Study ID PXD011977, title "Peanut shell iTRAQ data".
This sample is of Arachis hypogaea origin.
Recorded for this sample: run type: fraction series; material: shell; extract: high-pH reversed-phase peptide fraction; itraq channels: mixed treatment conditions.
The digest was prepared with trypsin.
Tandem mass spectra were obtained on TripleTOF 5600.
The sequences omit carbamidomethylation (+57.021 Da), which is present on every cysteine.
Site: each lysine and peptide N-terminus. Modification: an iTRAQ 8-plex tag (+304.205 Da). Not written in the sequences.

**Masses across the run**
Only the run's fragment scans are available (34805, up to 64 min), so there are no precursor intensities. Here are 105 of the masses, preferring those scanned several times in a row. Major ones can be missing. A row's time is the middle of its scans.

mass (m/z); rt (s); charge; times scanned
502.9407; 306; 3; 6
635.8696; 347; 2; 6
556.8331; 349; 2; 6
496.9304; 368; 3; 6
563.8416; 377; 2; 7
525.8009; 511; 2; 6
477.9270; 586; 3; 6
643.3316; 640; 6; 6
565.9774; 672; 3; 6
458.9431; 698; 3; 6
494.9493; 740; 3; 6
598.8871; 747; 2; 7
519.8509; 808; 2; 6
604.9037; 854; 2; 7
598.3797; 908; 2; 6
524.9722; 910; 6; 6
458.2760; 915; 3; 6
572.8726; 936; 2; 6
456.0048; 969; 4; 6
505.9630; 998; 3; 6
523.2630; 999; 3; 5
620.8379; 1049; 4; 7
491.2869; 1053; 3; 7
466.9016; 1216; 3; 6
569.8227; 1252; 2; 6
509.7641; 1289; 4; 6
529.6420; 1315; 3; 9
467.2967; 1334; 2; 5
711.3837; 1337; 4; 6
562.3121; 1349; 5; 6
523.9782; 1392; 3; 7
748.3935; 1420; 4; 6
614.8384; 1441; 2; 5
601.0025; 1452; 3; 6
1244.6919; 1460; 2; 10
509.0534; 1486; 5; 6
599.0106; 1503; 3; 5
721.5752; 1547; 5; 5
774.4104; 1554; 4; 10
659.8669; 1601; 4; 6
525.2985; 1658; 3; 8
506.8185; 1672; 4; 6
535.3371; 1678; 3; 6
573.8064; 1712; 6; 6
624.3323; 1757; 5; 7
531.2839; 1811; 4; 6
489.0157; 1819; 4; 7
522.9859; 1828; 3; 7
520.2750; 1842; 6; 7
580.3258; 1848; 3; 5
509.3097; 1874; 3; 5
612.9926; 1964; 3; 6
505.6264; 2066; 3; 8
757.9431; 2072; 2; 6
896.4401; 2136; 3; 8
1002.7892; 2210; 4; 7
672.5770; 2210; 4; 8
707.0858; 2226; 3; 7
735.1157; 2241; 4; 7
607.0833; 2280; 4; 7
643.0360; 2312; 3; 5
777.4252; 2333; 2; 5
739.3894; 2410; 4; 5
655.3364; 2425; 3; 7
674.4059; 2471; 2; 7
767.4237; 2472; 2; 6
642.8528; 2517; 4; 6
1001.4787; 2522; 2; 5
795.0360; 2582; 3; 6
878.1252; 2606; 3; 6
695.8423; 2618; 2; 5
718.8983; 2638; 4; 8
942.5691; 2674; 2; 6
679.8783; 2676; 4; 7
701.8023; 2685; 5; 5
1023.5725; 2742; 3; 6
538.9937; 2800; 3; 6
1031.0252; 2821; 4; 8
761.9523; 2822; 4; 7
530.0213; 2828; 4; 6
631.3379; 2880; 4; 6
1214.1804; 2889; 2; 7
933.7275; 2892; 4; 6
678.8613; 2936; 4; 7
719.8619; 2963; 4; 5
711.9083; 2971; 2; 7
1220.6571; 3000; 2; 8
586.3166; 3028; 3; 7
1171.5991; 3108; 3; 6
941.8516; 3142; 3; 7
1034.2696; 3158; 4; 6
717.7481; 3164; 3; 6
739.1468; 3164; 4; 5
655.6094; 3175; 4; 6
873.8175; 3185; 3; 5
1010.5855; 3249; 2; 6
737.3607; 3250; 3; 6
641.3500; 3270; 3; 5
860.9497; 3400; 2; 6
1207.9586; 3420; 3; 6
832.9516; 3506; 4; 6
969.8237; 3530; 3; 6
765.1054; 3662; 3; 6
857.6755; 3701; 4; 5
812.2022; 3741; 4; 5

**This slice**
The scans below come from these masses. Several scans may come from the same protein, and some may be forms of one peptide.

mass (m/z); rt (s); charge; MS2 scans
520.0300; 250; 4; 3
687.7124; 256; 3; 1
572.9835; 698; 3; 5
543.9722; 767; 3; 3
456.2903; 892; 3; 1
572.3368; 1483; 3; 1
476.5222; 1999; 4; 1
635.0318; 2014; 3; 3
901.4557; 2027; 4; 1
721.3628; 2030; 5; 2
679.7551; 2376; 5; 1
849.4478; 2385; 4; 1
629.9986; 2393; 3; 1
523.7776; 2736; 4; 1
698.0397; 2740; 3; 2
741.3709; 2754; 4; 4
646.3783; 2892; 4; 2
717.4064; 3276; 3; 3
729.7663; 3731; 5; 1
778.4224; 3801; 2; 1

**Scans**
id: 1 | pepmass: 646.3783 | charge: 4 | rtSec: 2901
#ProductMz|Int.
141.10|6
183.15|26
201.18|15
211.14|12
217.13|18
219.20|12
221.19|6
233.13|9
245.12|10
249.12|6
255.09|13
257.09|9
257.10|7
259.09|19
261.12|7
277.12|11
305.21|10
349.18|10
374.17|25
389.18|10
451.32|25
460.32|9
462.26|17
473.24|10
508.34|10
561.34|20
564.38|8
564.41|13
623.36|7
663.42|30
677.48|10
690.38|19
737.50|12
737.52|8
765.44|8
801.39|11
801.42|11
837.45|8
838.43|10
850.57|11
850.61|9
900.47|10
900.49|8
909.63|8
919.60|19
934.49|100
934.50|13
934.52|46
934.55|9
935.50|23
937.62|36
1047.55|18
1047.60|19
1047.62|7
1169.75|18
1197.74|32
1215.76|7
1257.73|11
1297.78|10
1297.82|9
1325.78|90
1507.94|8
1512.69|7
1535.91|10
Putative peptide: KLSPYQPILPFEVLSSR
P(correct): 0.99
Source protein: histidinol-phosphate transaminase (Ahy_B06g085765, A0A444YVN2)
Fragment matches:
245.12 → y2-NH3
305.21 → cleaved tag
349.18 → y3
374.17 → PFE internal
389.18 → PYQ internal
460.32 → b3-H2O++
462.26 → y4
473.24 → PFEV internal
561.34 → y5
663.42 → b6++
690.38 → y6
737.52 → b1
837.45 → y7
850.61 → b2
909.63 → a3
934.50 → y8
937.62 → b3
1047.60 → y9
1169.75 → a5
1197.74 → b5
1257.73 → y11
1325.78 → b6
1507.94 → a8
1535.91 → b8

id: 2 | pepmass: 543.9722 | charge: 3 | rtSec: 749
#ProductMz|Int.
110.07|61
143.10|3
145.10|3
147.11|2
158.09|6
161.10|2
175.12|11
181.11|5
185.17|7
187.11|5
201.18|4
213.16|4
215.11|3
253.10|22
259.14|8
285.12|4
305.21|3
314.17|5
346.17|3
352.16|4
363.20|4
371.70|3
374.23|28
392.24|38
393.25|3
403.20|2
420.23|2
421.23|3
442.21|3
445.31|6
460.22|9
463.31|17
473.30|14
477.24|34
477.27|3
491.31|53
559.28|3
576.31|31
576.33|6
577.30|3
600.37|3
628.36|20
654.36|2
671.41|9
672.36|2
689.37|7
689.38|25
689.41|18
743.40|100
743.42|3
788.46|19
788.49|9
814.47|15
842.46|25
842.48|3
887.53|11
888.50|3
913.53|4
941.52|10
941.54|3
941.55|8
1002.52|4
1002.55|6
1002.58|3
Putative peptide: SVHDVVLVGGSTR
P(correct): 0.99
Source protein: Heat shock cognate 70 kDa protein (Ahy_B03g068396, A0A445A9Y6)
Fragment matches:
110.07 → immonium H
158.09 → y1-NH3
175.12 → y1
259.14 → y2-NH3
346.17 → y3-NH3
352.16 → VHD internal
363.20 → y3
392.24 → b1
403.20 → y4-NH3
420.23 → y4
460.22 → y5-NH3
463.31 → a2
473.30 → b2-H2O
477.24 → y5
491.31 → b2
559.28 → y6-NH3
576.31 → y6
600.37 → a3
628.36 → b3
672.36 → y7-NH3
689.38 → y7
743.40 → b4
788.46 → y8
814.47 → a5
842.46 → b5
887.53 → y9
913.53 → a6
941.54 → b6
1002.55 → y10

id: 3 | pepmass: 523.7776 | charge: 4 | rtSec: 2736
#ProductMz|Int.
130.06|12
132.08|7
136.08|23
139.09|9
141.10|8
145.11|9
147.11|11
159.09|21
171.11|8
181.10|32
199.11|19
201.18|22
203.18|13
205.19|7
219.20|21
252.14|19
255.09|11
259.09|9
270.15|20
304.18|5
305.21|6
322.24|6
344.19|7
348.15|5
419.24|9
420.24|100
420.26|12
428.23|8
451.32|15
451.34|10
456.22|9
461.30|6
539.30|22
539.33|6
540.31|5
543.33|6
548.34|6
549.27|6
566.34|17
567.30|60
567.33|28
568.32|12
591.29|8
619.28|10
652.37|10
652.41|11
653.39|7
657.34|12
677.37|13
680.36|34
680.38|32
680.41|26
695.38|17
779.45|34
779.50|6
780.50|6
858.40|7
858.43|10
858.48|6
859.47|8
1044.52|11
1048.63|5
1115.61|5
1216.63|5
Putative peptide: DFLVPTAWYEDK
P(correct): 0.99
Source protein: Homogentisate 1,2-dioxygenase (Ahy_B03g066231, A0A445A3H1)
Fragment matches:
136.08 → immonium Y
159.09 → immonium W
305.21 → cleaved tag
420.24 → b1
451.32 → y1
539.30 → a2
549.27 → y6-H2O++
566.34 → y2
567.30 → b2
619.28 → PTAWY internal
652.41 → a3
657.34 → y8++
677.37 → y3-H2O
680.38 → b3
695.38 → y3
779.45 → b4
858.43 → y4
858.48 → b5-H2O
1044.52 → y5
1216.63 → y7

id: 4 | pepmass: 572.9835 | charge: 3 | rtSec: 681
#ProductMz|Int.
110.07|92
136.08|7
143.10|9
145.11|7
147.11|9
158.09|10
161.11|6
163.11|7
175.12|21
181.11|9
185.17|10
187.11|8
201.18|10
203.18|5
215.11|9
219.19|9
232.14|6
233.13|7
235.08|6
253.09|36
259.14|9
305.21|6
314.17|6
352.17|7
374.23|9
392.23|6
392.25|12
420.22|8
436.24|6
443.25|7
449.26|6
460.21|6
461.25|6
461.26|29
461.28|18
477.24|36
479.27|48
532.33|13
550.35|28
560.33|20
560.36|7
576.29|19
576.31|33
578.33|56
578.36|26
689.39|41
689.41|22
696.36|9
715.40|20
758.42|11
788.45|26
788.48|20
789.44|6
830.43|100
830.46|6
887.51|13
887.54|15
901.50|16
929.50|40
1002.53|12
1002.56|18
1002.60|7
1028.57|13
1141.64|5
Against scan 2, the neutral mass is about 87.03 Da heavier. Shared peaks include scan 2's y1, y4, y5, y6, y7, y8, y9 and y10. Moved by the same mass: scan 2's b1 to 479.27 (b2 here), b2 to 578.33 (b3 here), b3 to 715.40 (b4 here), b4 to 830.43 (b5 here), b5 to 929.50 (b6 here).
Putative peptide: SSVHDVVLVGGSTR
P(correct): 0.99
Source protein: Heat shock cognate 70 kDa protein (Ahy_B03g068396, A0A445A9Y6)
Fragment matches:
110.07 → immonium H
158.09 → y1-NH3
175.12 → y1
187.11 → SV internal
253.09 → HD internal
259.14 → y2-NH3
314.17 → DVV internal
392.25 → b1
420.22 → y4
460.21 → y5-NH3
461.26 → b2-H2O
477.24 → y5
479.27 → b2
550.35 → a3
560.33 → b3-H2O
576.31 → y6
578.33 → b3
689.39 → y7
715.40 → b4
788.45 → y8
830.43 → b5
887.54 → y9
929.50 → b6
1002.56 → y10
1028.57 → b7
1141.64 → b8

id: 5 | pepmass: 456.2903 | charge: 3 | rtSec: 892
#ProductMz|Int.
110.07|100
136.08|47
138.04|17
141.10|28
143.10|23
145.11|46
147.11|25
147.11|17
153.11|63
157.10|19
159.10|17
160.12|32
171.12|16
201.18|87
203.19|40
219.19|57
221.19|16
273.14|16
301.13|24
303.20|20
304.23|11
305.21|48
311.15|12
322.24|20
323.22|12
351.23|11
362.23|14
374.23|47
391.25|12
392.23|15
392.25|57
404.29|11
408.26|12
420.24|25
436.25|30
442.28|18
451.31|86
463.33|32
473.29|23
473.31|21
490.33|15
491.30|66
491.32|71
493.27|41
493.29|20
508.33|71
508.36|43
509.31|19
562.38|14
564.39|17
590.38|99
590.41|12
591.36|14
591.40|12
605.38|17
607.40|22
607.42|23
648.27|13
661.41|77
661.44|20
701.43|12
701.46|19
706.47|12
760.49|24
Putative peptide: SVVAVVGK
P(correct): 0.99
Source protein: C3H1-type domain-containing protein (Ahy_B03g067091, A0A445A5N9)
Fragment matches:
392.25 → b1
451.31 → y1
463.33 → a2
473.31 → b2-H2O
491.32 → b2
508.33 → y2
562.38 → a3
590.38 → b3
607.40 → y3
661.41 → b4
706.47 → y4
760.49 → b5

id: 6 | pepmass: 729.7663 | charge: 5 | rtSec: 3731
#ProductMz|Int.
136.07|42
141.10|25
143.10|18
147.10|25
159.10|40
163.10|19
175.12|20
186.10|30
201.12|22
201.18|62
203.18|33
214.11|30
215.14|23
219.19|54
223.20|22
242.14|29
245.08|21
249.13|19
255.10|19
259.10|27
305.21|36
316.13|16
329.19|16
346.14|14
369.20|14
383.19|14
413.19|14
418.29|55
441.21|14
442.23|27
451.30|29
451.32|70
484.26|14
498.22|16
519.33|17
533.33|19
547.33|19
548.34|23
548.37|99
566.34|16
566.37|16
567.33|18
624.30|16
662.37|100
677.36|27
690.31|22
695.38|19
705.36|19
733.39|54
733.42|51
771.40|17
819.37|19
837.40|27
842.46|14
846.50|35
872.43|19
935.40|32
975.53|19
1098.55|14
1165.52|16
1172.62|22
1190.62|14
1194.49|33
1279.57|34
Putative peptide: IEDAIEQSIQWLDSNQLAEADEFEDK
P(correct): 0.90
Source protein: a variant or close relative of Heat shock cognate 70 kDa protein (Ahy_B03g068396, A0A445A9Y6)
Fragment matches:
305.21 → cleaved tag
418.29 → b1
451.32 → y1
519.33 → a2
547.33 → b2
548.34 → y2-H2O
566.34 → y2
662.37 → b3
695.38 → y3
733.39 → b4
842.46 → y4
846.50 → b5
975.53 → b6
1172.62 → b8-H2O
1190.62 → b8

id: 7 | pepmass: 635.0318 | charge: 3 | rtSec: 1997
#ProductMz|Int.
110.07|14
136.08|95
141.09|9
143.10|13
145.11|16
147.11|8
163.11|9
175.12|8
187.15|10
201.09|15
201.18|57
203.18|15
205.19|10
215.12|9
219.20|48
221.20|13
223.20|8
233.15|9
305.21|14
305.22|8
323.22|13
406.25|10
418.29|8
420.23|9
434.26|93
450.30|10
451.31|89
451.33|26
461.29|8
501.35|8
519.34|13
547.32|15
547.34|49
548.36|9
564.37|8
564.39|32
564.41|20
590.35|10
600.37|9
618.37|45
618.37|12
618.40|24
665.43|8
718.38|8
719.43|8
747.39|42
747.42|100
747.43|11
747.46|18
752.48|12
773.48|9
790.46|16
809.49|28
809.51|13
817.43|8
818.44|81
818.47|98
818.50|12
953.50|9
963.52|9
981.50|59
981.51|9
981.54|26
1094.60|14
Putative peptide: EIAEAYLGSTIK
P(correct): 0.99
Source protein: Heat shock cognate 70 kDa protein (Ahy_B03g068396, A0A445A9Y6)
Fragment matches:
136.08 → immonium Y
201.09 → AE internal
406.25 → a1
434.26 → b1
451.31 → y1
519.34 → a2
547.34 → b2
564.41 → y2
600.37 → b3-H2O
618.37 → b3
719.43 → a4
747.42 → b4
752.48 → y4
790.46 → a5
809.51 → y5
818.47 → b5
963.52 → b6-H2O
981.51 → b6
1094.60 → b7

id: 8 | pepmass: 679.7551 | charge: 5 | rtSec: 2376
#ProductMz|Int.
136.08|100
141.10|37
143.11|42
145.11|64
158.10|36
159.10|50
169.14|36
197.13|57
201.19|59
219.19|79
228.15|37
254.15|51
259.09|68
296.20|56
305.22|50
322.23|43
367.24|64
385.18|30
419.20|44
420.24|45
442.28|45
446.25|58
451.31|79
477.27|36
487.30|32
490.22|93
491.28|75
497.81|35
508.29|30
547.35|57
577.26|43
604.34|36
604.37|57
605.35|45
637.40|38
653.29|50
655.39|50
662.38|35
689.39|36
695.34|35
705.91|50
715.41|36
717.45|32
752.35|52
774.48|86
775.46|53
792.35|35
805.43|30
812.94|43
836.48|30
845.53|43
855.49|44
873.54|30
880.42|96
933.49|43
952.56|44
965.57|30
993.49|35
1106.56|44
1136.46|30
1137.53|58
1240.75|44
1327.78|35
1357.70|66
Putative peptide: KEQVFSTYSDNQPGVLIQVYEGER
P(correct): 0.90
Source protein: Heat shock cognate 70 kDa protein (Ahy_B03g068396, A0A445A9Y6)
Fragment matches:
136.08 → immonium Y
254.15 → PGV internal
490.22 → y4
497.81 → b3++
547.35 → b4++
653.29 → y5
655.39 → b6-H2O++
705.91 → b7-H2O++
752.35 → y6
880.42 → y7
993.49 → y8
1240.75 → b5
1327.78 → b6

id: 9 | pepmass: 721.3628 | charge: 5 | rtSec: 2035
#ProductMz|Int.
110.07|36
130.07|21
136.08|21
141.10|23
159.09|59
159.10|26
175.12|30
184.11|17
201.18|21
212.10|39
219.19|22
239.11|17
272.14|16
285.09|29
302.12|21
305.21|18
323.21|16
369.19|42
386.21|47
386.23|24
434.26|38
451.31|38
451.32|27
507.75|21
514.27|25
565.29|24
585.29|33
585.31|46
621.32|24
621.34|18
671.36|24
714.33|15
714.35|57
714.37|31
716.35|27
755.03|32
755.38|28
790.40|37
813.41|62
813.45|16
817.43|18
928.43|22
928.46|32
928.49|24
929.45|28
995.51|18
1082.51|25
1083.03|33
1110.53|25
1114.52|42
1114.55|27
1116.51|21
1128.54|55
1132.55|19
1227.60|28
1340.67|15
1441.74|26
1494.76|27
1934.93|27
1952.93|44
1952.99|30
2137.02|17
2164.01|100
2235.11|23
Putative peptide: EMPQHSNIVATHTDSPNVLIWDVEAQPNR
P(correct): 0.99
Source protein: Histone-binding protein RBBP4-like N-terminal domain-containing protein (Ahy_A01g001610, A0A445EPA4)
Fragment matches:
110.07 → immonium H
159.09 → immonium W
175.12 → y1
212.10 → PN internal
272.14 → y2-NH3
305.21 → cleaved tag
369.19 → y3-NH3
386.21 → y3
434.26 → b1
507.75 → b6++
514.27 → y4
565.29 → b2
585.31 → y5
621.32 → b8++
714.35 → y6
755.03 → b18+++
790.40 → b4
813.41 → y7
817.43 → y14-NH3++
928.46 → y8
1082.51 → b17++
1110.53 → b7-H2O
1114.52 → y9
1128.54 → b7
1227.60 → y10
1340.67 → b9
1494.76 → b11-H2O
1934.93 → b15-H2O
1952.93 → b15
2164.01 → b17

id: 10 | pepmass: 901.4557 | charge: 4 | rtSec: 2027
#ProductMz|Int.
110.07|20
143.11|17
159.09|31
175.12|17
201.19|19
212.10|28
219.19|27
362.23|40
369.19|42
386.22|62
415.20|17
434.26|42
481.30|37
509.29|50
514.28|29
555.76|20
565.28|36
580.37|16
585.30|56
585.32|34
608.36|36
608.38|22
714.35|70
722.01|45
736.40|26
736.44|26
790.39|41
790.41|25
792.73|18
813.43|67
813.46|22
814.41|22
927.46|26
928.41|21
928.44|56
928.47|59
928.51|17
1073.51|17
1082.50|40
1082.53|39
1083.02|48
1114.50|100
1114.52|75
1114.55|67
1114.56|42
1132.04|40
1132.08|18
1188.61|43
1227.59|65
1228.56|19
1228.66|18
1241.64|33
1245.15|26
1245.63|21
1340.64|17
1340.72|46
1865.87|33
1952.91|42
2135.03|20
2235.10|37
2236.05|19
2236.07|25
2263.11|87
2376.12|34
The same neutral mass as scan 9, at another charge and at about the same time. Recurring here: that scan's b4, b15, y1, y5, y6, y7, y9 and y10.
Putative peptide: EMPQHSNIVATHTDSPNVLIWDVEAQPNR
P(correct): 0.99
Source protein: Histone-binding protein RBBP4-like N-terminal domain-containing protein (Ahy_A01g001610, A0A445EPA4)
Fragment matches:
110.07 → immonium H
159.09 → immonium W
175.12 → y1
212.10 → PN internal
369.19 → y3-NH3
434.26 → b1
555.76 → b7-H2O++
585.30 → y5
714.35 → y6
722.01 → b17+++
790.41 → b4
792.73 → b19+++
813.43 → y7
927.46 → b5
928.44 → y8
1073.51 → b17-H2O++
1082.53 → b17++
1114.52 → y9
1132.04 → b18++
1188.61 → b19++
1227.59 → y10
1241.64 → b8
1245.15 → b20++
1952.91 → b15
2235.10 → a18
2263.11 → b18

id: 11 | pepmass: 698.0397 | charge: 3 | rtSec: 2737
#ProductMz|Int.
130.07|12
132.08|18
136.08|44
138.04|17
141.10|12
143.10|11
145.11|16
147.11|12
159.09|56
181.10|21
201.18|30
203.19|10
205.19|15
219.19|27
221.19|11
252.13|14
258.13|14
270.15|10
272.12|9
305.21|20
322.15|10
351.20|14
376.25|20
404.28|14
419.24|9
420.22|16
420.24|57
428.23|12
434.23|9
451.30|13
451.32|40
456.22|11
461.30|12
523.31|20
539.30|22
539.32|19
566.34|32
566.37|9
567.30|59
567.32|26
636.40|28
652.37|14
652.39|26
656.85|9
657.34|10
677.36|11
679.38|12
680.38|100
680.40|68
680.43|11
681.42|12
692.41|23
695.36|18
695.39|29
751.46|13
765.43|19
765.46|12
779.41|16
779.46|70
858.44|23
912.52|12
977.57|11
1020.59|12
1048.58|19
Same neutral mass as scan 3, in a different charge state and at about the same time. Recurring here: that scan's b2, b3, b4, y1, y2, y3, y4 and y8++.
Putative peptide: DFLVPTAWYEDK
P(correct): 0.99
Source protein: Homogentisate 1,2-dioxygenase (Ahy_B03g066231, A0A445A3H1)
Fragment matches:
136.08 → immonium Y
159.09 → immonium W
305.21 → cleaved tag
420.24 → b1
451.32 → y1
539.32 → a2
566.34 → y2
567.30 → b2
652.39 → a3
657.34 → y8++
680.40 → b3
695.39 → y3
779.46 → b4
858.44 → y4
977.57 → b6

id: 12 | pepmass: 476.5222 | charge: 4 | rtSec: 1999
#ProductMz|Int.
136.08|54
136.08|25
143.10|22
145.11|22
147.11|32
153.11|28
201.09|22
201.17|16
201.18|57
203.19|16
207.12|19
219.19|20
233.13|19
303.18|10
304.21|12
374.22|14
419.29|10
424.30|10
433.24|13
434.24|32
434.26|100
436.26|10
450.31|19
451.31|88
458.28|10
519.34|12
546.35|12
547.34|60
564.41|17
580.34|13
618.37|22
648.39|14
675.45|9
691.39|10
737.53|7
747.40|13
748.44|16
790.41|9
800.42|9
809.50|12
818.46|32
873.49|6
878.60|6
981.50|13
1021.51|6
The same neutral mass as scan 7, at another charge and at about the same time. The peaks in common include that scan's b1, b2, b3, b5, b6, y1, y2 and y5.
Putative peptide: EIAEAYLGSTIK
P(correct): 0.99
Source protein: Heat shock cognate 70 kDa protein (Ahy_B03g068396, A0A445A9Y6)
Fragment matches:
136.08 → immonium Y
434.26 → b1
451.31 → y1
519.34 → a2
547.34 → b2
564.41 → y2
618.37 → b3
809.50 → y5
818.46 → b5
981.50 → b6

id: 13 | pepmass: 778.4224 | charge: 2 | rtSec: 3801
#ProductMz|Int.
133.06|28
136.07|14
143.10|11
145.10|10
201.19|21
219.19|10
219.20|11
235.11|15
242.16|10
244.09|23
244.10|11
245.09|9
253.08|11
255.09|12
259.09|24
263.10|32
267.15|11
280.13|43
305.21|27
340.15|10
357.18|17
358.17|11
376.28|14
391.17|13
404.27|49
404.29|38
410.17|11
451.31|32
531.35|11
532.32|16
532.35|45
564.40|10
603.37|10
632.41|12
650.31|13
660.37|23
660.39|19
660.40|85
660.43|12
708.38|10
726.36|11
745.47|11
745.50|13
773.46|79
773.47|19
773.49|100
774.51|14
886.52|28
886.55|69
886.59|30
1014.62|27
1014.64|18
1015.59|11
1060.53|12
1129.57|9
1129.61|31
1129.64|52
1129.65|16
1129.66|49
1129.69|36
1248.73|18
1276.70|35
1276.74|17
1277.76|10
Putative peptide: VQQLLQDFFN
P(correct): 0.99
Source protein: Heat shock cognate 70 kDa protein (Ahy_B03g068396, A0A445A9Y6)
Fragment matches:
133.06 → y1
263.10 → y2-NH3
280.13 → y2
305.21 → cleaved tag
357.18 → LQD internal
376.28 → a1
410.17 → y3-NH3
532.35 → b2
632.41 → a3
660.40 → b3
773.49 → b4
886.55 → b5
1014.62 → b6
1129.65 → b7
1248.73 → a8
1276.74 → b8

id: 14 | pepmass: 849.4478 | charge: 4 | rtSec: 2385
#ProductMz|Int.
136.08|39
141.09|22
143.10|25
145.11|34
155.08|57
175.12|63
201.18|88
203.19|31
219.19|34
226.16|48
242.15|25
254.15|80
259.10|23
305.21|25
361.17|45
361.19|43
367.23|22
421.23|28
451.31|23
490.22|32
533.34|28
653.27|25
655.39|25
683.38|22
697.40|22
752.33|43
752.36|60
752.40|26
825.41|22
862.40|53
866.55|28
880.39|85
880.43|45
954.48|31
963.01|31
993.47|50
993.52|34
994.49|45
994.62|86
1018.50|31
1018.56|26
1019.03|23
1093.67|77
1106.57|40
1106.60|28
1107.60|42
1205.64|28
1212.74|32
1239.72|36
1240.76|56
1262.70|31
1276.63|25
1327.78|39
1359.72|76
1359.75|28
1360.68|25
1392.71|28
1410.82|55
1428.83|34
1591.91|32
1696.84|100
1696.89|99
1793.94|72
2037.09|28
The same neutral mass as scan 8, in a different charge state and at about the same time. Recurring here: that scan's b5, b6, y4, y6 and y7.
Putative peptide: KEQVFSTYSDNQPGVLIQVYEGER
P(correct): 0.99
Source protein: Heat shock cognate 70 kDa protein (Ahy_B03g068396, A0A445A9Y6)
Fragment matches:
136.08 → immonium Y
175.12 → y1
254.15 → PGV internal
305.21 → cleaved tag
490.22 → y4
655.39 → b6-H2O++
752.36 → y6
862.40 → y7-H2O
866.55 → b2
880.43 → y7
993.52 → y8
994.62 → b3
1093.67 → b4
1106.57 → y9
1205.64 → y10
1240.76 → b5
1327.78 → b6
1359.72 → y12
1410.82 → b7-H2O
1428.83 → b7
1591.91 → b8
1793.94 → b10

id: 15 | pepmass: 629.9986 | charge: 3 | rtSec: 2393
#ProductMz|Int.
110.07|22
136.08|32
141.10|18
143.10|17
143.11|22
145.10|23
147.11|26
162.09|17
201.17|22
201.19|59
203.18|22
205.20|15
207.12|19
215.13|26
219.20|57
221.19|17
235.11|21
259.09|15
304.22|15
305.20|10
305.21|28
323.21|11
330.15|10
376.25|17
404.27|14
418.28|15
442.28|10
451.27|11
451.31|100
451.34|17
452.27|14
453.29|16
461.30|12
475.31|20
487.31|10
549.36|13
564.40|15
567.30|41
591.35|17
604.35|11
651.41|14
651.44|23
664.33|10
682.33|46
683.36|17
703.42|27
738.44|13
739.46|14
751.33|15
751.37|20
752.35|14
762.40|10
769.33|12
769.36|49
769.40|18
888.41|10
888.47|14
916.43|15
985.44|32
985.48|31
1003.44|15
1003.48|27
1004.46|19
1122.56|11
Putative peptide: FDDSFSFSSIK
P(correct): 0.99
Source protein: Uncharacterized protein (Ahy_B08g094451, A0A444Y8X4)
Fragment matches:
305.21 → cleaved tag
451.31 → y1
564.40 → y2
567.30 → b2
651.44 → y3
664.33 → b3-H2O
682.33 → b3
769.36 → b4
916.43 → b5
985.44 → b6-H2O
1003.48 → b6

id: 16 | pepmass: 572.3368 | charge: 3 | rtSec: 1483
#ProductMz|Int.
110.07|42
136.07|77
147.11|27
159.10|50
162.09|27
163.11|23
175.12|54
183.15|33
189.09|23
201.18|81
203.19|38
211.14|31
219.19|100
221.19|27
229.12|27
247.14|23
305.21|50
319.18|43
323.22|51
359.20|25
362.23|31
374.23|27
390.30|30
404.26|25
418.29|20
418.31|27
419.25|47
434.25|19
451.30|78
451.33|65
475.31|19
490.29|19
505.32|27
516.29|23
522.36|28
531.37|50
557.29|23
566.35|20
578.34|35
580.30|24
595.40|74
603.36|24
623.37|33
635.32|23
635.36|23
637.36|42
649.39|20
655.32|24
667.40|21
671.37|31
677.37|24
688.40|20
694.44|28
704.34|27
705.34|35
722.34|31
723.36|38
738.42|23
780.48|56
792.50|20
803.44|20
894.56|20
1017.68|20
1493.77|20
Putative peptide: unidentified

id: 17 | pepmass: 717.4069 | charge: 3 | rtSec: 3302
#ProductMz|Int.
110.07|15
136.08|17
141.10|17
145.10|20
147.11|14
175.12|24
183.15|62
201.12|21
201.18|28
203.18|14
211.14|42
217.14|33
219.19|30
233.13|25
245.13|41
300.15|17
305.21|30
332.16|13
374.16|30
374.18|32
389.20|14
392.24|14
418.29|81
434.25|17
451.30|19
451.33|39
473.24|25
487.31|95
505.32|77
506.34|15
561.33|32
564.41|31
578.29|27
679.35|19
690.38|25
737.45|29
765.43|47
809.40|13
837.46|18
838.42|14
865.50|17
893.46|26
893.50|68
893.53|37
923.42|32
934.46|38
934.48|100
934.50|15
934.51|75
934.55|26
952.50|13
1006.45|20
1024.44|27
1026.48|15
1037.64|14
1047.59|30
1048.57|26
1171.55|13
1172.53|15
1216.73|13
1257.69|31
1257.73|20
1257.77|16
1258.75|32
Compared with scan 1, the neutral mass is about 432.29 Da lighter. Shared peaks include that scan's y5, y6, y7, y8, y9 and y11. Moved by the same mass: scan 1's b6 to 893.50 (b5 here).
Putative peptide: LSPYQPILPFEVLSSR
P(correct): 0.99
Source protein: histidinol-phosphate transaminase (Ahy_B06g085765, A0A444YVN2)
Fragment matches:
136.08 → immonium Y
332.16 → y3-NH3
418.29 → b1
473.24 → PFEV internal
487.31 → b2-H2O
505.32 → b2
561.33 → y5
690.38 → y6
837.46 → y7
865.50 → a5
893.50 → b5
934.50 → y8
1047.59 → y9
1216.73 → b8
1257.73 → y11

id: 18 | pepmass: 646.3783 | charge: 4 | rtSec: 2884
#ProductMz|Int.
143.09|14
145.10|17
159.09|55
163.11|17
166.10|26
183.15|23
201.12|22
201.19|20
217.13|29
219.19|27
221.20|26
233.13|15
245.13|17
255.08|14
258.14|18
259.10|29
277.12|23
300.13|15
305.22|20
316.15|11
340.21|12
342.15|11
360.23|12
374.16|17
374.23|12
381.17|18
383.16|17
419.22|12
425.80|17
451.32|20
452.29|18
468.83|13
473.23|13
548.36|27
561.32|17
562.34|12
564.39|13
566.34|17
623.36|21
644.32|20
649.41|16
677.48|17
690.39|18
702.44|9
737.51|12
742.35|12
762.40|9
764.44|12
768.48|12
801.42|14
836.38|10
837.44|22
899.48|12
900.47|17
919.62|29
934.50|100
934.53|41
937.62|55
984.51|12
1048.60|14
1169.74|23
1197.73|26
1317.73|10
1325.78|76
Same precursor as scan 1 and at about the same time. The peaks in common include scan 1's b1, b3, b5, b6, y6, y7 and y8.
Putative peptide: KLSPYQPILPFEVLSSR
P(correct): 0.99
Source protein: histidinol-phosphate transaminase (Ahy_B06g085765, A0A444YVN2)
Fragment matches:
419.22 → y7++
425.80 → b2++
690.39 → y6
737.51 → b1
768.48 → b8++
837.44 → y7
919.62 → b3-H2O
934.50 → y8
937.62 → b3
1169.74 → a5
1197.73 → b5
1325.78 → b6

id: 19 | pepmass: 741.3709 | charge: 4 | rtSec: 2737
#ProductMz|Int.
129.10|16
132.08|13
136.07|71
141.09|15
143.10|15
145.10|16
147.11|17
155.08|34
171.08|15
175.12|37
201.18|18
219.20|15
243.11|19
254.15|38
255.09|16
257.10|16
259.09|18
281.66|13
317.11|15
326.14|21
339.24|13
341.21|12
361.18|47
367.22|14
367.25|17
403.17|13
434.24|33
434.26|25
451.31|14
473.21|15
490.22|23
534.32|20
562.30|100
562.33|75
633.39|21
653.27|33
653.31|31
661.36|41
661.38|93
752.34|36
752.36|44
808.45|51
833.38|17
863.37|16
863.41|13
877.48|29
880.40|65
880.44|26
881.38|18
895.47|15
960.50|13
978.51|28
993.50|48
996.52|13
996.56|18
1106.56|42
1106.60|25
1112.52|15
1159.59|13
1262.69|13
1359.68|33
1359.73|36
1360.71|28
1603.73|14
Against scan 8, this peptide measures about 432.28 Da lighter. The peaks in common include scan 8's y4, y6 and y8. Moved by the same mass: scan 8's b5 to 808.45 (b4 here).
Putative peptide: EQVFSTYSDNQPGVLIQVYEGER
P(correct): 0.99
Source protein: Heat shock cognate 70 kDa protein (Ahy_B03g068396, A0A445A9Y6)
Fragment matches:
136.07 → immonium Y
175.12 → y1
361.18 → y3
434.26 → b1
473.21 → y4-NH3
490.22 → y4
534.32 → a2
562.30 → b2
633.39 → a3
661.38 → b3
752.36 → y6
808.45 → b4
877.48 → b5-H2O
880.40 → y7
895.47 → b5
978.51 → b6-H2O
993.50 → y8
996.52 → b6
1106.60 → y9
1159.59 → b7
1262.69 → y11
1359.73 → y12
1603.73 → b11

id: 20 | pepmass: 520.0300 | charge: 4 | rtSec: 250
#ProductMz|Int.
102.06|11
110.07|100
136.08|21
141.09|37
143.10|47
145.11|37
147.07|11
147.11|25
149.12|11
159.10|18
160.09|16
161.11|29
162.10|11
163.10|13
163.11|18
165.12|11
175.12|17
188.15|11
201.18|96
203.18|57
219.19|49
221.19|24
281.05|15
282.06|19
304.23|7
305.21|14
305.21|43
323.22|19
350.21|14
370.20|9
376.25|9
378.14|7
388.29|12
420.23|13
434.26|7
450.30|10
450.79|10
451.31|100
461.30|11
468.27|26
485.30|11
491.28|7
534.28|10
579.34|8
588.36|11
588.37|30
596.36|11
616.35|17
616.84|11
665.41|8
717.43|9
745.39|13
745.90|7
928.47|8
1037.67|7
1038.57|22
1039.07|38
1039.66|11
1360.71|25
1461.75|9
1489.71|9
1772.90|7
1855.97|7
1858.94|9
Putative peptide: YKSEDEEHK
P(correct): 0.99
Source protein: a variant or close relative of Heat shock cognate 70 kDa protein (Ahy_B03g068396, A0A445A9Y6)
Fragment matches:
110.07 → immonium H
136.08 → immonium Y
305.21 → cleaved tag
350.21 → y3-H2O++
450.79 → b2++
451.31 → y1
468.27 → b1
485.30 → b3-H2O++
588.37 → y2
616.35 → b5++
717.43 → y3
745.39 → b7++
1039.07 → p++
1360.71 → b6

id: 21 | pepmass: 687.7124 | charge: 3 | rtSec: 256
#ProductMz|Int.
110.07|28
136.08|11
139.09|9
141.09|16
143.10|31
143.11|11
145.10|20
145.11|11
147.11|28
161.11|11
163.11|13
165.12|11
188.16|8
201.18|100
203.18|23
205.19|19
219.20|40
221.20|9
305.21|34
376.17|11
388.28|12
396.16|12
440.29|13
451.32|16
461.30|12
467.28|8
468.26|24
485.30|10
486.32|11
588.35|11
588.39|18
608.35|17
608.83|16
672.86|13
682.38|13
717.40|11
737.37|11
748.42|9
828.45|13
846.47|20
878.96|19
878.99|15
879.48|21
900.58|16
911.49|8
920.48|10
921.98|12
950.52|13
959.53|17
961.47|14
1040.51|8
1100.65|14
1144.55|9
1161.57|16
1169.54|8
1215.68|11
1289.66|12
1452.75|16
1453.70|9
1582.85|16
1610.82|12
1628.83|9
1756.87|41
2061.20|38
Putative peptide: YKAEDEEHK
P(correct): 0.99
Source protein: Heat shock cognate 70 kDa protein (Ahy_B03g068396, A0A445A9Y6)
Fragment matches:
110.07 → immonium H
136.08 → immonium Y
440.29 → a1
451.32 → y1
486.32 → b3++
588.39 → y2
608.35 → b5++
672.86 → b6++
748.42 → KAED internal
828.45 → y4-H2O
846.47 → y4
900.58 → b2
961.47 → y5
1100.65 → b4
1144.55 → y7-NH3
1161.57 → y7
1215.68 → b5
1610.82 → b8

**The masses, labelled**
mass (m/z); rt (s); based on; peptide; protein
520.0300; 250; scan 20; YKSEDEEHK; a variant or close relative of Heat shock cognate 70 kDa protein (A0A445A9Y6)
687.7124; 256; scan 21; YKAEDEEHK; Heat shock cognate 70 kDa protein (A0A445A9Y6)
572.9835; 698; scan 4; SSVHDVVLVGGSTR; Heat shock cognate 70 kDa protein (A0A445A9Y6)
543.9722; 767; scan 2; SVHDVVLVGGSTR; Heat shock cognate 70 kDa protein (A0A445A9Y6)
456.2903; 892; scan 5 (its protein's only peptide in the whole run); SVVAVVGK; C3H1-type domain-containing protein (A0A445A5N9) (rests on one peptide)
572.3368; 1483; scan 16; unlabelled; -
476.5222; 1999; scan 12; EIAEAYLGSTIK; Heat shock cognate 70 kDa protein (A0A445A9Y6)
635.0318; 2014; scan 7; EIAEAYLGSTIK; Heat shock cognate 70 kDa protein (A0A445A9Y6)
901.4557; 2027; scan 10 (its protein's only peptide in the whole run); EMPQHSNIVATHTDSPNVLIWDVEAQPNR; Histone-binding protein RBBP4-like N-terminal domain-containing protein (A0A445EPA4) (rests on one peptide)
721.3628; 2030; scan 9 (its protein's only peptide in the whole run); EMPQHSNIVATHTDSPNVLIWDVEAQPNR; Histone-binding protein RBBP4-like N-terminal domain-containing protein (A0A445EPA4) (rests on one peptide)
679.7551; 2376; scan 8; KEQVFSTYSDNQPGVLIQVYEGER; Heat shock cognate 70 kDa protein (A0A445A9Y6)
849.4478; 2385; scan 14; KEQVFSTYSDNQPGVLIQVYEGER; Heat shock cognate 70 kDa protein (A0A445A9Y6)
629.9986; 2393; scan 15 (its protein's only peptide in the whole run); FDDSFSFSSIK; Uncharacterized protein (A0A444Y8X4) (rests on one peptide)
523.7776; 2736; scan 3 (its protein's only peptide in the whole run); DFLVPTAWYEDK; Homogentisate 1,2-dioxygenase (A0A445A3H1) (rests on one peptide)
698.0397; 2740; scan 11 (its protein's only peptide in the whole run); DFLVPTAWYEDK; Homogentisate 1,2-dioxygenase (A0A445A3H1) (rests on one peptide)
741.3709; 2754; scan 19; EQVFSTYSDNQPGVLIQVYEGER; Heat shock cognate 70 kDa protein (A0A445A9Y6)
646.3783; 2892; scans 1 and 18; KLSPYQPILPFEVLSSR; histidinol-phosphate transaminase (A0A444YVN2)
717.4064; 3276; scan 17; LSPYQPILPFEVLSSR; histidinol-phosphate transaminase (A0A444YVN2)
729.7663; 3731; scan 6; IEDAIEQSIQWLDSNQLAEADEFEDK; a variant or close relative of Heat shock cognate 70 kDa protein (A0A445A9Y6)
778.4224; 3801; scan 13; VQQLLQDFFN; Heat shock cognate 70 kDa protein (A0A445A9Y6)

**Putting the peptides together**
- Scans 1, 17 and 18: 2 peptides of histidinol-phosphate transaminase (Ahy_B06g085765, A0A444YVN2). These scans cover residues 102-118 of its 454 residues.
- Scans 2, 4, 6, 7, 8, 12, 13, 14, 19, 20 and 21: 9 peptides of Heat shock cognate 70 kDa protein (Ahy_B03g068396, A0A445A9Y6) or of its close relatives.